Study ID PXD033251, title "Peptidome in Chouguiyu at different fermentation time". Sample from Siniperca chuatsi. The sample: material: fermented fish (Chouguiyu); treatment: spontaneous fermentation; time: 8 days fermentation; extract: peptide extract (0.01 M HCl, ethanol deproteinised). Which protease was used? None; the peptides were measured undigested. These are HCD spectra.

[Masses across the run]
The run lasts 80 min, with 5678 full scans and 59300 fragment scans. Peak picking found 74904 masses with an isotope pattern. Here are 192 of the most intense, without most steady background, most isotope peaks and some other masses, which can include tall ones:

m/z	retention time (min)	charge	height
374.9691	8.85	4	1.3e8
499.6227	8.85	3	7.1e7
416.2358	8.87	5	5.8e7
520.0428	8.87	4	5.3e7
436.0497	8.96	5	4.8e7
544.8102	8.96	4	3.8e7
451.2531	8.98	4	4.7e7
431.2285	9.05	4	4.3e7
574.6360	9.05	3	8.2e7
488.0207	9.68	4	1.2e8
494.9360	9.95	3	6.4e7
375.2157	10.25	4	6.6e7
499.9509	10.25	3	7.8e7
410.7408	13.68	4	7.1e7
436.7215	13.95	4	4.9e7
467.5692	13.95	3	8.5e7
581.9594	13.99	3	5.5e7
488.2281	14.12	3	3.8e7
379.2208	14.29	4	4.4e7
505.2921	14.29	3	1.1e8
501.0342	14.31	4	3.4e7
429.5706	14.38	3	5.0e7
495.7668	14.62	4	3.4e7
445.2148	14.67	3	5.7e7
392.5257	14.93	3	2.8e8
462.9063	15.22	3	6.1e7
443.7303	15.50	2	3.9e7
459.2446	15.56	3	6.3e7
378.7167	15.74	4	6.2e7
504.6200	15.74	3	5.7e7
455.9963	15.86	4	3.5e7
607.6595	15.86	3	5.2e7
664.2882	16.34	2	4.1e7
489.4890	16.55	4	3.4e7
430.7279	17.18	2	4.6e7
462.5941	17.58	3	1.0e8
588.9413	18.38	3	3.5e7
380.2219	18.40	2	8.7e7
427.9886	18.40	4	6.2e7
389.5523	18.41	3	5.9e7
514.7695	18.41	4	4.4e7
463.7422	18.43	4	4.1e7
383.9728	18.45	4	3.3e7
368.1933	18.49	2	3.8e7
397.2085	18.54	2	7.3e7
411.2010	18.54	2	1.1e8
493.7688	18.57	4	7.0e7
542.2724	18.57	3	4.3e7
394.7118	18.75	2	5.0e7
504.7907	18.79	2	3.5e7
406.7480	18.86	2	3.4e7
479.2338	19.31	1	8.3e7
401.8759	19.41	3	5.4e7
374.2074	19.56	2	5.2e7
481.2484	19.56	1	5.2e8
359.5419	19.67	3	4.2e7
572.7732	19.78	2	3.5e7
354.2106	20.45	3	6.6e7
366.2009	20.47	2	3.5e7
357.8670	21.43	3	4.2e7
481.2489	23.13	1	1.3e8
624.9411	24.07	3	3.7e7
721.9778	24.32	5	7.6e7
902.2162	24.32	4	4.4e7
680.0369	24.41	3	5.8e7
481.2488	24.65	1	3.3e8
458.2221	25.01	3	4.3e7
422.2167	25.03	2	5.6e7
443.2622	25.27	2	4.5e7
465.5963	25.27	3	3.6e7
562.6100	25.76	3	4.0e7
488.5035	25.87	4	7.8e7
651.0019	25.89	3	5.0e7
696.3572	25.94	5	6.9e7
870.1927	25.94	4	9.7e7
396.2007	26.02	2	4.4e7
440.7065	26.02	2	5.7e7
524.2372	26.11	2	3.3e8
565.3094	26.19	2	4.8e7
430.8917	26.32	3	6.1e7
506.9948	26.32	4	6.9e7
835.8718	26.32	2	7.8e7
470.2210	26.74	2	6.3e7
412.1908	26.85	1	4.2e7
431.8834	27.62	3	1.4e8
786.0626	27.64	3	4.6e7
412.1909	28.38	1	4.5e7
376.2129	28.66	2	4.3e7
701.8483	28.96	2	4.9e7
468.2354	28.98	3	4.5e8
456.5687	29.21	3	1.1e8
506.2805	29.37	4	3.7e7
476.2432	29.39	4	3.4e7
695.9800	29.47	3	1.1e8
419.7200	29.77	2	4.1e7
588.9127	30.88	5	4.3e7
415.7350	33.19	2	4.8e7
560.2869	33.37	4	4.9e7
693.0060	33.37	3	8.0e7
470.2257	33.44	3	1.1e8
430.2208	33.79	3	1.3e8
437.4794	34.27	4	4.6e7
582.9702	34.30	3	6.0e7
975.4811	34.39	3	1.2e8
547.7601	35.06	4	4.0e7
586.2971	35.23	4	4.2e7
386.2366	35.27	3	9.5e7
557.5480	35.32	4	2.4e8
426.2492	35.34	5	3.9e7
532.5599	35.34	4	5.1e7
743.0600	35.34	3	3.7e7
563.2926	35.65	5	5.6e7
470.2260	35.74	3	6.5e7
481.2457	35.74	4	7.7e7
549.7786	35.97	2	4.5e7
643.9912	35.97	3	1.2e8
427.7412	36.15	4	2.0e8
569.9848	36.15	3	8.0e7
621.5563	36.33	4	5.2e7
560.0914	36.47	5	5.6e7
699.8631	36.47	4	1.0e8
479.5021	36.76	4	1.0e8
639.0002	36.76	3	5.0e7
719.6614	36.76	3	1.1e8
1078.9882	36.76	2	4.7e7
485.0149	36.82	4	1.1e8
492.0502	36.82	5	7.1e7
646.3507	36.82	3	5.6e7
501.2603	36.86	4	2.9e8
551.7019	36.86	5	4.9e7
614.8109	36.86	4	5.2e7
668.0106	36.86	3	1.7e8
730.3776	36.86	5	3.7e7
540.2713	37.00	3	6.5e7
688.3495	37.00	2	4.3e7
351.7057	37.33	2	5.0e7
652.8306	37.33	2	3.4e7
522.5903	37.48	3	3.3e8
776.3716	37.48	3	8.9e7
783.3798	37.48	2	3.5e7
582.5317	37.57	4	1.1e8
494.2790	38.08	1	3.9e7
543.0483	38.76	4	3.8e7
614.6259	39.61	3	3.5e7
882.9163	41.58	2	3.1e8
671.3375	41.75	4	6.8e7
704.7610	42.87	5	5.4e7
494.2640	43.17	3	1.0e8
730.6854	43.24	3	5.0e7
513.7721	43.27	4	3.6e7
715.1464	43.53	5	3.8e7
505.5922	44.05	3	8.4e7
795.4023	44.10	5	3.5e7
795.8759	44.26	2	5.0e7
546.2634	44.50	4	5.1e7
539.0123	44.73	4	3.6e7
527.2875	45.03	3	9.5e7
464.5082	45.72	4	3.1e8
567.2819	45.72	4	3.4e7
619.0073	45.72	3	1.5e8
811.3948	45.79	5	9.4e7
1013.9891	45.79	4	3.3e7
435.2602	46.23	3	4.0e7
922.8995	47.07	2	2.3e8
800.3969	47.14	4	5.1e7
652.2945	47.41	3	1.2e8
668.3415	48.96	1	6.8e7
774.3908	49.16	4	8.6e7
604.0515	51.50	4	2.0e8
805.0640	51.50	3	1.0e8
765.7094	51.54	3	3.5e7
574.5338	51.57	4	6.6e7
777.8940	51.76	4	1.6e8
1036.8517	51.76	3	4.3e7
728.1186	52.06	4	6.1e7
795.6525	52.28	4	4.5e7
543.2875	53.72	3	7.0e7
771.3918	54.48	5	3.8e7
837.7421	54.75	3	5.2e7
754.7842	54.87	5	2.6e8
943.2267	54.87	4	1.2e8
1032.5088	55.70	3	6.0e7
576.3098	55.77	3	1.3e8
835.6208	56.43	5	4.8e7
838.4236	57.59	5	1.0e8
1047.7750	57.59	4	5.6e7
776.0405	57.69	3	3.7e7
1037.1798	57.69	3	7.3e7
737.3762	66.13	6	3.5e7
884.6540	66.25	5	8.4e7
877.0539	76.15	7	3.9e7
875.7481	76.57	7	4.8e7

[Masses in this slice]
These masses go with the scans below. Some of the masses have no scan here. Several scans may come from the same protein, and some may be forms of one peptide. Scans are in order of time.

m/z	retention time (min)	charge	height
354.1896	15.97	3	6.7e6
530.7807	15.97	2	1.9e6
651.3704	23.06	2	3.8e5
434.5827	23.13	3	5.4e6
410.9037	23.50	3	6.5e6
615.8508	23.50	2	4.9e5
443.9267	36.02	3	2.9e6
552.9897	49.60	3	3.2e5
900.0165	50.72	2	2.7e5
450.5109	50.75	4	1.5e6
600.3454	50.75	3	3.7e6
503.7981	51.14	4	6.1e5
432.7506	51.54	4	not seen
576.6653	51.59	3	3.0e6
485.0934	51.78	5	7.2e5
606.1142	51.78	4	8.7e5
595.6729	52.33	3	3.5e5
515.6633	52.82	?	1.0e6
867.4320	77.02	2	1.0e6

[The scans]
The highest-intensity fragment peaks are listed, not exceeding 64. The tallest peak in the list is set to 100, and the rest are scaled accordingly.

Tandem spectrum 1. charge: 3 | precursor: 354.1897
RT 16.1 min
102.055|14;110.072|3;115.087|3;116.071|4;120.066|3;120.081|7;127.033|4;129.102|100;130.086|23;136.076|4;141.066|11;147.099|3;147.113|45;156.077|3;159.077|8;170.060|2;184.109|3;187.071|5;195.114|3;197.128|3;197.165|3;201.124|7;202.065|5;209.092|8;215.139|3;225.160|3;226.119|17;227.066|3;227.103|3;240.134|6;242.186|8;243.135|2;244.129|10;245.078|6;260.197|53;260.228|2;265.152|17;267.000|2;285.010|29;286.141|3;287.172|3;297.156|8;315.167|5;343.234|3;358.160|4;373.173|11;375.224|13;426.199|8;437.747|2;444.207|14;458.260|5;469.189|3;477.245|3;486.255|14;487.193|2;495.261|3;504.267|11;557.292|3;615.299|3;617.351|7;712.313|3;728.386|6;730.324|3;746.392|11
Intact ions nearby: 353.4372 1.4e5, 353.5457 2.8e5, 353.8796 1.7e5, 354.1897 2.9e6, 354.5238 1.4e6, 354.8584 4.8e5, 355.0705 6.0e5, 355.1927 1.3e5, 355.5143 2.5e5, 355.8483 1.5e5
Peak labels:
* 129.10 = y1-H2O
* 260.20 = y2
* 147.11 = y1
* 130.09 = y1-NH3
* 486.26 = y4-H2O
* 444.21 = b4
* 102.06 = E immonium
* 375.22 = y3
* 504.27 = y4
* 746.39 = y6
* 373.17 = internal-DKE
* 244.13 = internal-DK
* 242.19 = y2-H2O
* 426.20 = b4-H2O
* 297.16 = b3-H2O
* 159.08 = a2
* 617.35 = y5
* 245.08 = internal-ED
* 728.39 = y6-H2O
* 187.07 = b2
* 315.17 = b3
* 358.16 = internal-IED
* 287.17 = a3
* 215.14 = internal-EI-CO
* 227.07 = internal-ED-H2O
* 495.26 = y8²⁺
* 557.29 = b5
* 437.75 = y7²⁺
* 243.14 = internal-EI
Match: ADKEIEDLK
Certainty: 99%
From: Troponin I (B9VJM2, Siniperca chuatsi)

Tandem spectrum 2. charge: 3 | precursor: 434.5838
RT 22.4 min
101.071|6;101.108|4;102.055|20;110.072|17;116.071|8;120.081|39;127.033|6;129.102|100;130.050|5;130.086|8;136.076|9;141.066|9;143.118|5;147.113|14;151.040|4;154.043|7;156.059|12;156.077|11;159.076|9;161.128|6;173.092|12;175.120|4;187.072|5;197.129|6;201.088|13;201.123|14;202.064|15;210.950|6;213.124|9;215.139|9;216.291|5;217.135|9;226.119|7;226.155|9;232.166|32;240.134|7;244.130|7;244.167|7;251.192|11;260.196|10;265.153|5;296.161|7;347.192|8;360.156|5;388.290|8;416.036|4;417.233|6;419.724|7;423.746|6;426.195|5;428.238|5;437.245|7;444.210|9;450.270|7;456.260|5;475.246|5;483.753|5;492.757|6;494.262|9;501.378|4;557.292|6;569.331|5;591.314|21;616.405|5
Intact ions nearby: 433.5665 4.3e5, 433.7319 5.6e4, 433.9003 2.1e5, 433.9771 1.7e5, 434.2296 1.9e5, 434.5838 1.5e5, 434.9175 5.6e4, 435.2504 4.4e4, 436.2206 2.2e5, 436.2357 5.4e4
Compared with scan 1, this peptide measures about 241.18 Da heavier. Recurring here: that scan's b2, b4, b5, y1 and y2. Moved by the same mass: scan 1's y3 to 616.41 (y5 here).
Peak labels:
* 129.10 = y1-H2O
* 102.06 = E immonium
* 147.11 = y1
* 251.19 = y4²⁺
* 260.20 = y2
* 159.08 = a2
* 444.21 = b4
* 388.29 = y3
* 130.09 = y1-NH3
* 557.29 = b5
* 616.41 = y5
* 187.07 = b2
* 426.20 = b4-H2O
* 101.11 = K immonium
* 501.38 = y4
Match: ADKEIEDLKIK
Certainty: 90%
From: Troponin I (B9VJM2, Siniperca chuatsi)

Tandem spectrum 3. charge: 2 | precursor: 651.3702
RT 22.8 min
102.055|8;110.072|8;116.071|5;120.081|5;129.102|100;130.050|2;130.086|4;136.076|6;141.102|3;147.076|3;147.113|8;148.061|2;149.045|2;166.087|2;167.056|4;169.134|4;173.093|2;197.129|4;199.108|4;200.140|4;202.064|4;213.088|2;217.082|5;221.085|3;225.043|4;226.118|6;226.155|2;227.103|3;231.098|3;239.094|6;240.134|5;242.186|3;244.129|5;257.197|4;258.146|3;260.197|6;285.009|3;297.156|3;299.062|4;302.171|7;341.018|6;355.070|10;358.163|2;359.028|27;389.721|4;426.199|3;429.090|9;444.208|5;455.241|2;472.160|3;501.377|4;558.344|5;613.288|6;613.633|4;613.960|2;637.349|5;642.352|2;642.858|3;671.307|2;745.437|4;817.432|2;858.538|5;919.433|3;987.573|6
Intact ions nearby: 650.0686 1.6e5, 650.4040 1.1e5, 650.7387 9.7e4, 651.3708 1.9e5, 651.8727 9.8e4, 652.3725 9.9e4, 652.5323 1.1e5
Same neutral mass as scan 2, in a different charge state and at about the same time. Shared peaks include scan 2's b4, y1, y2 and y4.
Peak labels:
* 129.10 = y1-H2O
* 147.11 = y1
* 102.06 = E immonium
* 987.57 = y8
* 260.20 = y2
* 858.54 = y7
* 558.34 = y9²⁺
* 444.21 = b4
* 130.09 = y1-NH3
* 745.44 = y6
* 501.38 = y4
* 426.20 = b4-H2O
* 642.86 = parent-NH3²⁺
* 297.16 = b3-H2O
* 242.19 = y2-H2O
Match: ADKEIEDLKIK
Certainty: 90%
From: Troponin I (B9VJM2, Siniperca chuatsi)

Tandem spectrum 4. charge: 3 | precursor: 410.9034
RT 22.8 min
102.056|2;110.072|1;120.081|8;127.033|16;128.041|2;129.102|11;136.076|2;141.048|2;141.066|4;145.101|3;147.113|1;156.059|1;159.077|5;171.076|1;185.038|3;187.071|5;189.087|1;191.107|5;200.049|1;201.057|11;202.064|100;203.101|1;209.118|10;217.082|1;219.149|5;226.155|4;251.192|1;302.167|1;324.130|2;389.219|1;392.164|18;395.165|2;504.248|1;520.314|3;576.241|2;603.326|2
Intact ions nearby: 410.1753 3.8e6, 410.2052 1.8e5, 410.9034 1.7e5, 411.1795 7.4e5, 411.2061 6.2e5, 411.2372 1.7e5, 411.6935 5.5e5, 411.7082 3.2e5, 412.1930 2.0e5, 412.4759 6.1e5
Peak labels:
* 129.10 = y1-H2O
* 102.06 = E immonium
* 147.11 = y1
* 251.19 = y4²⁺
Match: DKEIEDLKIK
Certainty: 60%
From: Troponin I (B9VJM2, Siniperca chuatsi), if the peptide is right

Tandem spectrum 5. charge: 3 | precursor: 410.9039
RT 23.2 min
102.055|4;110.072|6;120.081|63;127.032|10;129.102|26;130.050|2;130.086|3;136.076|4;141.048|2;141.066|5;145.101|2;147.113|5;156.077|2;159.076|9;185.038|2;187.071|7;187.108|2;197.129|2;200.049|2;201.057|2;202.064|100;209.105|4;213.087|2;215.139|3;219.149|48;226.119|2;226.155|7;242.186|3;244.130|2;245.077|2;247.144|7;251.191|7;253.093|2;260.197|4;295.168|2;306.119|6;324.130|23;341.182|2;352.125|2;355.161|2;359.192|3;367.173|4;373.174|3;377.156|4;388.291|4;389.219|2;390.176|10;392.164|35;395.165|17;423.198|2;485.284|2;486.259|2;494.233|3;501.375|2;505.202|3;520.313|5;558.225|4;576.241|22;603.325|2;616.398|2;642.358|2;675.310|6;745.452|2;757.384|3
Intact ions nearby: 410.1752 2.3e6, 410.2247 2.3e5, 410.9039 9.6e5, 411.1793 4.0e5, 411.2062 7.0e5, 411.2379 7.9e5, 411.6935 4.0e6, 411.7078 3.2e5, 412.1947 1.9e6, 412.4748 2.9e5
Relative to scan 3, the neutral mass is about 71.04 Da lighter. Recurring here: scan 3's y1, y2, y4 and y6. Moved by the same mass: that scan's b4 to 373.17 (b3 here).
Peak labels:
* 129.10 = y1-H2O
* 251.19 = y4²⁺
* 147.11 = y1
* 102.06 = E immonium
* 388.29 = y3
* 260.20 = y2
* 373.17 = b3
* 242.19 = y2-H2O
* 130.09 = y1-NH3
* 616.40 = y5
* 486.26 = b4
* 226.12 = b2-H2O
* 745.45 = y6
* 501.38 = y4
* 244.13 = b2
* 355.16 = b3-H2O
* 485.28 = y8-H2O²⁺
Match: DKEIEDLKIK
Certainty: 90%
From: Troponin I (B9VJM2, Siniperca chuatsi)

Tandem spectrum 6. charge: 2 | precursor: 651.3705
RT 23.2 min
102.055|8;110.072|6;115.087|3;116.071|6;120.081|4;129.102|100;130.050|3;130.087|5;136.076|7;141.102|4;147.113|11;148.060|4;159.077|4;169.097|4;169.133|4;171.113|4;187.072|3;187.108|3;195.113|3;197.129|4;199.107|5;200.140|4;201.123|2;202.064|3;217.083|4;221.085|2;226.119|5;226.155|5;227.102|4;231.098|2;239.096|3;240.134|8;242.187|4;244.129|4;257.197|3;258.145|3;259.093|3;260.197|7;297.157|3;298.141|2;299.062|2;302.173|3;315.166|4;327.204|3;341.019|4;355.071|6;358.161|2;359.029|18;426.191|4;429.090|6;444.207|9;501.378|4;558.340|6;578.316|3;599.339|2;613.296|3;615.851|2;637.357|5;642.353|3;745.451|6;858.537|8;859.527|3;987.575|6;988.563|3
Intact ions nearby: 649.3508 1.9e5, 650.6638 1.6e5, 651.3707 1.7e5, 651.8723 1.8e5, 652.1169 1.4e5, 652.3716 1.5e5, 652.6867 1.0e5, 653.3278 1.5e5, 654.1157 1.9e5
The same precursor as scan 3 and at about the same time. Recurring here: that scan's b4, y1, y2, y4, y6, y7, y8 and y9²⁺.
Peak labels:
* 129.10 = y1-H2O
* 147.11 = y1
* 444.21 = b4
* 858.54 = y7
* 102.06 = E immonium
* 260.20 = y2
* 558.34 = y9²⁺
* 745.45 = y6
* 987.58 = y8
* 130.09 = y1-NH3
* 501.38 = y4
* 159.08 = a2
* 242.19 = y2-H2O
* 315.17 = b3
* 578.32 = b10²⁺
* 187.07 = b2
* 297.16 = b3-H2O
* 358.16 = internal-IED
* 298.14 = b3-NH3
* 615.85 = y10²⁺
Match: ADKEIEDLKIK
Certainty: 99%
From: Troponin I (B9VJM2, Siniperca chuatsi)

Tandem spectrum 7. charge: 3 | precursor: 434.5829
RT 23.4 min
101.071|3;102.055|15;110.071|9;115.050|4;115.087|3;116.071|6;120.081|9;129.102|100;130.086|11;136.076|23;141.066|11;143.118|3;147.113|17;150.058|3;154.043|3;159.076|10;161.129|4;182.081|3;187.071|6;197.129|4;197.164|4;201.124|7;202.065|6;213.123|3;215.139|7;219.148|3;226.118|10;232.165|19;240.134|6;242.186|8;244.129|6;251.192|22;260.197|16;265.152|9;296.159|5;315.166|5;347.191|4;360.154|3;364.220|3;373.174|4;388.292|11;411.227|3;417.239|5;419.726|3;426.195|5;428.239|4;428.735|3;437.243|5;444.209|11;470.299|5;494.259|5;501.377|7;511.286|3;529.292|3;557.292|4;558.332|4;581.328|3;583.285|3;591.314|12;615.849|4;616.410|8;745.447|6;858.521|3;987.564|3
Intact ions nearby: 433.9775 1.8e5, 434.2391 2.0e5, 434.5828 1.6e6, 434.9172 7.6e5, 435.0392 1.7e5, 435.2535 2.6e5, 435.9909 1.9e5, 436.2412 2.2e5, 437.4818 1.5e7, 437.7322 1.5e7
Same neutral mass as scan 6, in a different charge state and at about the same time. Shared peaks include scan 6's y1, y2, y4, y6, y7, y8, y9²⁺ and y10²⁺.
Peak labels:
* 129.10 = y1-H2O
* 251.19 = y4²⁺
* 147.11 = y1
* 260.20 = y2
* 102.06 = E immonium
* 388.29 = y3
* 130.09 = y1-NH3
* 444.21 = b4
* 159.08 = a2
* 242.19 = y2-H2O
* 501.38 = y4
* 187.07 = b2
* 745.45 = y6
* 426.20 = b4-H2O
* 315.17 = b3
* 470.30 = internal-DLKI
* 557.29 = b5
* 373.17 = internal-DKE
* 558.33 = y9²⁺
* 615.85 = y10²⁺
* 987.56 = y8
* 364.22 = y6-H2O²⁺
* 858.52 = y7
Match: ADKEIEDLKIK
Certainty: 99%
From: Troponin I (B9VJM2, Siniperca chuatsi)

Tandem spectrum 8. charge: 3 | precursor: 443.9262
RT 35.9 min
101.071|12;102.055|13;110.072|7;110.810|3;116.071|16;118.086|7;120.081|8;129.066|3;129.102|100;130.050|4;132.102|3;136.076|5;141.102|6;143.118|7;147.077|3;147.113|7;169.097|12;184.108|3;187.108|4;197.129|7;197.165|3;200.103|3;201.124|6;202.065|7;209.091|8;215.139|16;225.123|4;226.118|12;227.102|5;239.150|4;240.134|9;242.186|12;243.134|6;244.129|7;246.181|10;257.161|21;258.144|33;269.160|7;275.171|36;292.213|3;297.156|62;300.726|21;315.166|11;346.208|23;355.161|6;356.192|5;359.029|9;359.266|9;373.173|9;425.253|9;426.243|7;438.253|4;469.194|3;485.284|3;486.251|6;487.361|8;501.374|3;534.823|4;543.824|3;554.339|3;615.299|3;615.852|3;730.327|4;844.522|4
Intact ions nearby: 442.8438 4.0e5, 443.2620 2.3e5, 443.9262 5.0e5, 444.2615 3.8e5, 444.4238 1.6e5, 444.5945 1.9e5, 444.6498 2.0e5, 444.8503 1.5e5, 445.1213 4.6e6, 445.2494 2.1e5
Compared with scan 5, the neutral mass is about 99.07 Da heavier. The peaks in common include scan 5's b2, b3 and b4. Moved by the same mass, divided by the ion's charge: scan 5's y1 to 246.18 (y2 here), y2 to 359.27 (y3 here), y3 to 487.36 (y4 here), y4²⁺ to 300.73 (y5²⁺ here), y6 to 844.52 (y7 here).
Peak labels:
* 300.73 = y5²⁺
* 102.06 = E immonium
* 226.12 = b2-H2O
* 246.18 = y2
* 359.27 = y3
* 373.17 = b3
* 487.36 = y4
* 244.13 = b2
* 118.09 = y1
* 355.16 = b3-H2O
* 486.25 = b4
* 227.10 = b2-NH3
* 730.33 = b6
* 438.25 = parent-NH3³⁺
* 844.52 = y7
* 534.82 = y9-H2O²⁺
* 292.21 = y5-NH3²⁺
* 615.30 = b5
* 543.82 = y9²⁺
Match: DKEIEDLKIKV
Certainty: 99%
From: Troponin I (B9VJM2, Siniperca chuatsi)

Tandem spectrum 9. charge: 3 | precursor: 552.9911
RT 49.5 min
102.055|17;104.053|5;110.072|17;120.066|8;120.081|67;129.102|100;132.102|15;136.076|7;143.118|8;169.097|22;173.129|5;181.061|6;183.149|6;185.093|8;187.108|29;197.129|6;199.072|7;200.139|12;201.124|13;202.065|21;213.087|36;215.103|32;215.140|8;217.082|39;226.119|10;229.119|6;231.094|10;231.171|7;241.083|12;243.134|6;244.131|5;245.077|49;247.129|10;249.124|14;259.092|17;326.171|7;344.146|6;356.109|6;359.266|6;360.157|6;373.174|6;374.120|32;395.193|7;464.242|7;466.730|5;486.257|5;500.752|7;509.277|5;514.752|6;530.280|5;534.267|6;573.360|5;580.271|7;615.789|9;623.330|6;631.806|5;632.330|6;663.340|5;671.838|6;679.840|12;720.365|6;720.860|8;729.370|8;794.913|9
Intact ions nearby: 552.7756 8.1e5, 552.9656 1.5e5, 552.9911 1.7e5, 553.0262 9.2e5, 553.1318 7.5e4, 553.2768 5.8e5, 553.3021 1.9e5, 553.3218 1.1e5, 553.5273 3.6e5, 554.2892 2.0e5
Against scan 8, this peptide measures about 327.19 Da heavier. The peaks in common include scan 8's b2, b3 and b4.
Peak labels:
* 102.06 = E immonium
* 132.10 = y1
* 226.12 = b2-H2O
* 247.13 = y2
* 229.12 = y2-H2O
* 373.17 = b3
* 573.36 = y5
* 486.26 = b4
* 244.13 = b2
Match: DKEIEDLKIKVVDL
Certainty: 70%
From: Troponin I (B9VJM2, Siniperca chuatsi), if the peptide is right

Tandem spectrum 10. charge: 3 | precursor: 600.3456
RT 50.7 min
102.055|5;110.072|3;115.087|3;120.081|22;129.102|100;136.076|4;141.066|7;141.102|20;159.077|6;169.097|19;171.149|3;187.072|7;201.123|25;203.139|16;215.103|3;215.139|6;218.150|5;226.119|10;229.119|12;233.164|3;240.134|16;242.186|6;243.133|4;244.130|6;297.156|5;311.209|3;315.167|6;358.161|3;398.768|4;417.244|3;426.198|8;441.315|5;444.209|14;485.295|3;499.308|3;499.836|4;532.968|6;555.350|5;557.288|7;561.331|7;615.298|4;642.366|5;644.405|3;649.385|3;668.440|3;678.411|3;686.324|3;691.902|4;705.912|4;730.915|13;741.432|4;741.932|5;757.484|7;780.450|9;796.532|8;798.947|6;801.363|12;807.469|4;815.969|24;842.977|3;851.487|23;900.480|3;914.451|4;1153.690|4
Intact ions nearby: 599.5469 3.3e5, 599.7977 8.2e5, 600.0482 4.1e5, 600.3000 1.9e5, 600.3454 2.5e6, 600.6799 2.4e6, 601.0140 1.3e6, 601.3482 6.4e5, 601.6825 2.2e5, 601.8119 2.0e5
Relative to scan 2, the neutral mass is about 497.29 Da heavier. The peaks in common include that scan's b2, b4 and b5. Moved by the same mass, divided by the ion's charge: scan 2's y1 to 644.41 (y6 here), y2 to 757.48 (y7 here), y4²⁺ to 499.84 (y9²⁺ here).
Peak labels:
* 203.14 = y2
* 444.21 = b4
* 801.36 = b7
* 426.20 = b4-H2O
* 557.29 = b5
* 187.07 = b2
* 757.48 = y7
* 315.17 = b3
* 159.08 = a2
* 798.95 = b14²⁺
* 642.37 = b11²⁺
* 102.06 = E immonium
* 297.16 = b3-H2O
* 741.93 = b13²⁺ 13C
* 691.90 = b12²⁺
* 914.45 = b8
* 741.43 = b13²⁺
* 499.84 = y9²⁺
* 678.41 = y12²⁺
* 644.41 = y6
* 358.16 = internal-IED
Match: ADKEIEDLKIKVVDLA
Certainty: 99%
From: Troponin I (B9VJM2, Siniperca chuatsi)

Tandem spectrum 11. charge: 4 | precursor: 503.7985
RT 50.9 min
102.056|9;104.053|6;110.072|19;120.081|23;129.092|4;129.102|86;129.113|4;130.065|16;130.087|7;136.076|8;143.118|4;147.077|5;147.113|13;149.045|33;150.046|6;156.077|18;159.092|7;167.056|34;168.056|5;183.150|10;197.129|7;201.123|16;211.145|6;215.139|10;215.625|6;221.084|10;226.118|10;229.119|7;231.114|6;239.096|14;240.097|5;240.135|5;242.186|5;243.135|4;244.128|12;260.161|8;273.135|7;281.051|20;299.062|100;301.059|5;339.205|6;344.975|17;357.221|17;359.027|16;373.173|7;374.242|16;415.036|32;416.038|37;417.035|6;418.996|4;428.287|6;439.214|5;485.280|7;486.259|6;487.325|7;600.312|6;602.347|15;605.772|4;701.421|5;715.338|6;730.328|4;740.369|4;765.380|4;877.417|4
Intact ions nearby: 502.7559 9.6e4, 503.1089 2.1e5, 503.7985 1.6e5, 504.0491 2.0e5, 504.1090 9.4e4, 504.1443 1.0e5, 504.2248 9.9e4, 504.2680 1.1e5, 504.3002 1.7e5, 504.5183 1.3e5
Against scan 8, this peptide measures about 682.41 Da heavier. The peaks in common include scan 8's b2, b3, b4 and b6.
Peak labels:
* 129.10 = y1-H2O
* 374.24 = y4
* 602.35 = y6
* 147.11 = y1
* 244.13 = b2
* 226.12 = b2-H2O
* 102.06 = E immonium
* 130.09 = y1-NH3
* 487.33 = y5
* 373.17 = b3
* 428.29 = y12³⁺
* 486.26 = b4
* 701.42 = y7
* 730.33 = b6
Match: DKEIEDLKIKVVDLAGVK
Certainty: 90%
From: Troponin I (B9VJM2, Siniperca chuatsi)

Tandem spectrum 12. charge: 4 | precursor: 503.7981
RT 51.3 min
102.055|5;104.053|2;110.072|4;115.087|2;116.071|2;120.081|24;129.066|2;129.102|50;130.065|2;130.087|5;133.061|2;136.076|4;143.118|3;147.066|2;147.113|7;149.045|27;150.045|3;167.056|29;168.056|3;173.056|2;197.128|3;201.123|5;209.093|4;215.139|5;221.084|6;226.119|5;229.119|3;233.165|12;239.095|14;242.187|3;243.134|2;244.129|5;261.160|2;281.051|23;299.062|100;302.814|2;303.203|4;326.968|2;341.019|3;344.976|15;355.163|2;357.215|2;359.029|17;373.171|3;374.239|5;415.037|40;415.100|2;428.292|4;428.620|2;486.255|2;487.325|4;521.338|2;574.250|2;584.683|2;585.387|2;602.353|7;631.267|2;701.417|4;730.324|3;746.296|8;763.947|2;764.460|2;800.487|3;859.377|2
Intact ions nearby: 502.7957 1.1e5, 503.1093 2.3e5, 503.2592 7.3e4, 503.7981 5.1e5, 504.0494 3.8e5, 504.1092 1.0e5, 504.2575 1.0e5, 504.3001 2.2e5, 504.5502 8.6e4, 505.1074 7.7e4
The same precursor as scan 11 and at about the same time. The peaks in common include that scan's b4, b6, y1, y4, y5, y6, y7 and y12³⁺.
Peak labels:
* 129.10 = y1-H2O
* 602.35 = y6
* 147.11 = y1
* 226.12 = b2-H2O
* 374.24 = y4
* 102.06 = E immonium
* 130.09 = y1-NH3
* 244.13 = b2
* 303.20 = y3
* 428.29 = y12³⁺
* 487.33 = y5
* 701.42 = y7
* 373.17 = b3
* 730.32 = b6
* 800.49 = y8
* 486.26 = b4
* 355.16 = b3-H2O
* 357.22 = y4-NH3
* 585.39 = y11²⁺
* 521.34 = y10²⁺
Match: DKEIEDLKIKVVDLAGVK
Certainty: 90%
From: Troponin I (B9VJM2, Siniperca chuatsi)

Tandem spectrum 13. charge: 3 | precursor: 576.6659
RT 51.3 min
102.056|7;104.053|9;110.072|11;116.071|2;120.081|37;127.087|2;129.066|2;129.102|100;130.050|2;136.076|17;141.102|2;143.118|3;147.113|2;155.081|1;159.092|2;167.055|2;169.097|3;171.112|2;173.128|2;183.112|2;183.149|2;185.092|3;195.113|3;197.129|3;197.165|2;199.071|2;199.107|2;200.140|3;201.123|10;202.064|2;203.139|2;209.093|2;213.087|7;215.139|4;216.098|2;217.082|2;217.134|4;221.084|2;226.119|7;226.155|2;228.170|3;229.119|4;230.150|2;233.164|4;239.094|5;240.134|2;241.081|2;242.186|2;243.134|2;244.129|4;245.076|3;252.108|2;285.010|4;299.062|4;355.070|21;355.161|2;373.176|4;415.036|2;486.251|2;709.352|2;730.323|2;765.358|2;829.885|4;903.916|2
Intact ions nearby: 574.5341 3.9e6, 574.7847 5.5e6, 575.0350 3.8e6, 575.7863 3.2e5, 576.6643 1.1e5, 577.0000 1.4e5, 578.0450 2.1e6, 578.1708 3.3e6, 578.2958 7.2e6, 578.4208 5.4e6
Compared with scan 10, this peptide measures about 71.04 Da lighter. Recurring here: scan 10's y2. Moved by the same mass: that scan's b3 to 244.13 (b2 here), b4 to 373.18 (b3 here), b5 to 486.25 (b4 here), b7 to 730.32 (b6 here).
Peak labels:
* 102.06 = E immonium
* 226.12 = b2-H2O
* 373.18 = b3
* 244.13 = b2
* 203.14 = y2
* 355.16 = b3-H2O
* 730.32 = b6
* 486.25 = b4
Match: DKEIEDLKIKVVDLA
Certainty: 90%
From: Troponin I (B9VJM2, Siniperca chuatsi)

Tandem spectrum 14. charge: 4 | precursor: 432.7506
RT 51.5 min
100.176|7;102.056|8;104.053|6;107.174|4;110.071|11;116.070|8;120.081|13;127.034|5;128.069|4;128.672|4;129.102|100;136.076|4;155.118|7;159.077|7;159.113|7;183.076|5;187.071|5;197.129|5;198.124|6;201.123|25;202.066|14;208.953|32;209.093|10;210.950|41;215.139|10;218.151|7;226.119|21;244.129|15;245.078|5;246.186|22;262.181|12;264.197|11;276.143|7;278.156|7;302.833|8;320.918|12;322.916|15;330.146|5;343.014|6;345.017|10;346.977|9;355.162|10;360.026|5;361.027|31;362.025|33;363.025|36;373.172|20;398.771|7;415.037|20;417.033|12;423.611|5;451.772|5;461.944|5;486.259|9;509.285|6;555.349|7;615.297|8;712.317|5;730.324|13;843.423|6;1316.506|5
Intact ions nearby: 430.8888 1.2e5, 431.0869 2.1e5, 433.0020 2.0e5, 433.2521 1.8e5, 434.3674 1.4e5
The same neutral mass as scan 13, at another charge and at about the same time. The peaks in common include that scan's b2, b3, b4 and b6.
Peak labels:
* 226.12 = b2-H2O
* 373.17 = b3
* 244.13 = b2
* 730.32 = b6
* 355.16 = b3-H2O
* 486.26 = b4
* 102.06 = E immonium
* 615.30 = b5
* 843.42 = b7
* 509.29 = b13³⁺
* 712.32 = b6-H2O
Match: DKEIEDLKIKVVDLA
Certainty: 90%
From: Troponin I (B9VJM2, Siniperca chuatsi)

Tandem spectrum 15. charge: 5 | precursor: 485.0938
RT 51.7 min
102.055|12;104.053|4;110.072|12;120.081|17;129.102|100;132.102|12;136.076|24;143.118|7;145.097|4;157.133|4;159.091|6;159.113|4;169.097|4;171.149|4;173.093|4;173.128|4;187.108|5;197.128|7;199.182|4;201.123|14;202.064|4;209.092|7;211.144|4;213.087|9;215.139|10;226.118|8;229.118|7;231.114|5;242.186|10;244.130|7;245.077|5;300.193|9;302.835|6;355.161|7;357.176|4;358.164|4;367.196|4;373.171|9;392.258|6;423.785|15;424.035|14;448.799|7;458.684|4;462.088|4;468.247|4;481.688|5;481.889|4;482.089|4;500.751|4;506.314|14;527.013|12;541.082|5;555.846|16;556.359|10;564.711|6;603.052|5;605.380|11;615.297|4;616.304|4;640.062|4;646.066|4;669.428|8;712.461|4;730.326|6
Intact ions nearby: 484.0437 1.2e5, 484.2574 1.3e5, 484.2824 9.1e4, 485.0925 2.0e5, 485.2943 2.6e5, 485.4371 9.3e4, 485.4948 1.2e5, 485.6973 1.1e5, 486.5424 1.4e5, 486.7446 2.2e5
Against scan 11, this peptide measures about 409.27 Da heavier. Recurring here: that scan's b2, b3 and b6. Moved by the same mass, divided by the ion's charge: scan 11's y12³⁺ to 564.71 (y16³⁺ here).
Peak labels:
* 555.85 = y11²⁺
* 506.31 = y10²⁺
* 132.10 = y1
* 102.06 = E immonium
* 527.01 = y15³⁺
* 605.38 = y12²⁺
* 373.17 = b3
* 300.19 = y3
* 226.12 = b2-H2O
* 669.43 = y13²⁺
* 244.13 = b2
* 448.80 = y9²⁺
* 355.16 = b3-H2O
* 564.71 = y16³⁺
* 730.33 = b6
* 392.26 = y8²⁺
* 481.69 = parent-NH3⁵⁺
* 603.05 = y17³⁺
* 468.25 = b4-H2O
* 646.07 = y18³⁺
* 481.89 = parent-NH3⁵⁺ 13C
* 462.09 = y21⁵⁺
* 357.18 = internal-DLAG
* 482.09 = parent-NH3⁵⁺ 13C2
* 615.30 = b5
Match: DKEIEDLKIKVVDLAGVKKPAL
Certainty: 99%
From: Troponin I (B9VJM2, Siniperca chuatsi)

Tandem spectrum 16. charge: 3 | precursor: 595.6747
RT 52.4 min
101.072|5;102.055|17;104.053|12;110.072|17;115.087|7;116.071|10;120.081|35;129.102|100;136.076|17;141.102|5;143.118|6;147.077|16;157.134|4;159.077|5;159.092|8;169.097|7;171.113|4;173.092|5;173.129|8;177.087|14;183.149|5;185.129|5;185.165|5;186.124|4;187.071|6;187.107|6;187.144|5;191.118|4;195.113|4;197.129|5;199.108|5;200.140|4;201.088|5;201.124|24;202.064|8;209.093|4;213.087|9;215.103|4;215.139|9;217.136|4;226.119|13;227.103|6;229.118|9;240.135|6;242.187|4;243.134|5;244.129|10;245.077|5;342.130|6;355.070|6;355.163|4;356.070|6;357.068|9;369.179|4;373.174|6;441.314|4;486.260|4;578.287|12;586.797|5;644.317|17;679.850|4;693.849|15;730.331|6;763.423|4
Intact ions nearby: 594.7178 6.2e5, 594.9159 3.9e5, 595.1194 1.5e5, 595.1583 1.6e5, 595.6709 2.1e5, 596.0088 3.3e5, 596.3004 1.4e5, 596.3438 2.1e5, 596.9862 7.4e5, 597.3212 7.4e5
Relative to scan 13, this peptide measures about 57.03 Da heavier. Recurring here: scan 13's b2, b3, b4 and b6.
Peak labels:
* 102.06 = E immonium
* 147.08 = y2
* 226.12 = b2-H2O
* 244.13 = b2
* 373.17 = b3
* 730.33 = b6
* 227.10 = b2-NH3
* 355.16 = b3-H2O
* 486.26 = b4
* 763.42 = b13²⁺
Match: DKEIEDLKIKVVDLAG
Certainty: 90%
From: Troponin I (B9VJM2, Siniperca chuatsi)

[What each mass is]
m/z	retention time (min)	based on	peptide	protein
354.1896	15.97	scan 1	ADKEIEDLK	Troponin I (B9VJM2)
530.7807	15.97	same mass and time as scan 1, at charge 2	ADKEIEDLK	Troponin I (B9VJM2)
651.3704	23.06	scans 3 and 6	ADKEIEDLKIK	Troponin I (B9VJM2)
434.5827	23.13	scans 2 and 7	ADKEIEDLKIK	Troponin I (B9VJM2)
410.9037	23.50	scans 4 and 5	DKEIEDLKIK	Troponin I (B9VJM2)
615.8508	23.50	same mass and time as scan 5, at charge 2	DKEIEDLKIK	Troponin I (B9VJM2)
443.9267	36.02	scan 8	DKEIEDLKIKV	Troponin I (B9VJM2)
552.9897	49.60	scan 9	DKEIEDLKIKVVDL (uncertain)	Troponin I (B9VJM2), if the peptide is right
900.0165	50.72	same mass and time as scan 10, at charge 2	ADKEIEDLKIKVVDLA	Troponin I (B9VJM2)
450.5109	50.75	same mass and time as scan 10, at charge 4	ADKEIEDLKIKVVDLA	Troponin I (B9VJM2)
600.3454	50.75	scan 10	ADKEIEDLKIKVVDLA	Troponin I (B9VJM2)
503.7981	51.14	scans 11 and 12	DKEIEDLKIKVVDLAGVK	Troponin I (B9VJM2)
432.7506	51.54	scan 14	DKEIEDLKIKVVDLA	Troponin I (B9VJM2)
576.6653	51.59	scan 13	DKEIEDLKIKVVDLA	Troponin I (B9VJM2)
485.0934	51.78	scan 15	DKEIEDLKIKVVDLAGVKKPAL	Troponin I (B9VJM2)
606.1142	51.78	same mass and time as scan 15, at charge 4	DKEIEDLKIKVVDLAGVKKPAL	Troponin I (B9VJM2)
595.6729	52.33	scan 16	DKEIEDLKIKVVDLAG	Troponin I (B9VJM2)
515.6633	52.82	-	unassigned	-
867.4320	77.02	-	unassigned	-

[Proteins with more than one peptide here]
- Scans 1, 2, 3, 5, 6, 7, 8, 10, 11, 12, 13, 14, 15 and 16: 9 peptides of Troponin I (B9VJM2, Siniperca chuatsi). These scans cover residues 85-107 of its 171 residues. Scans 4 and 9 may belong here too.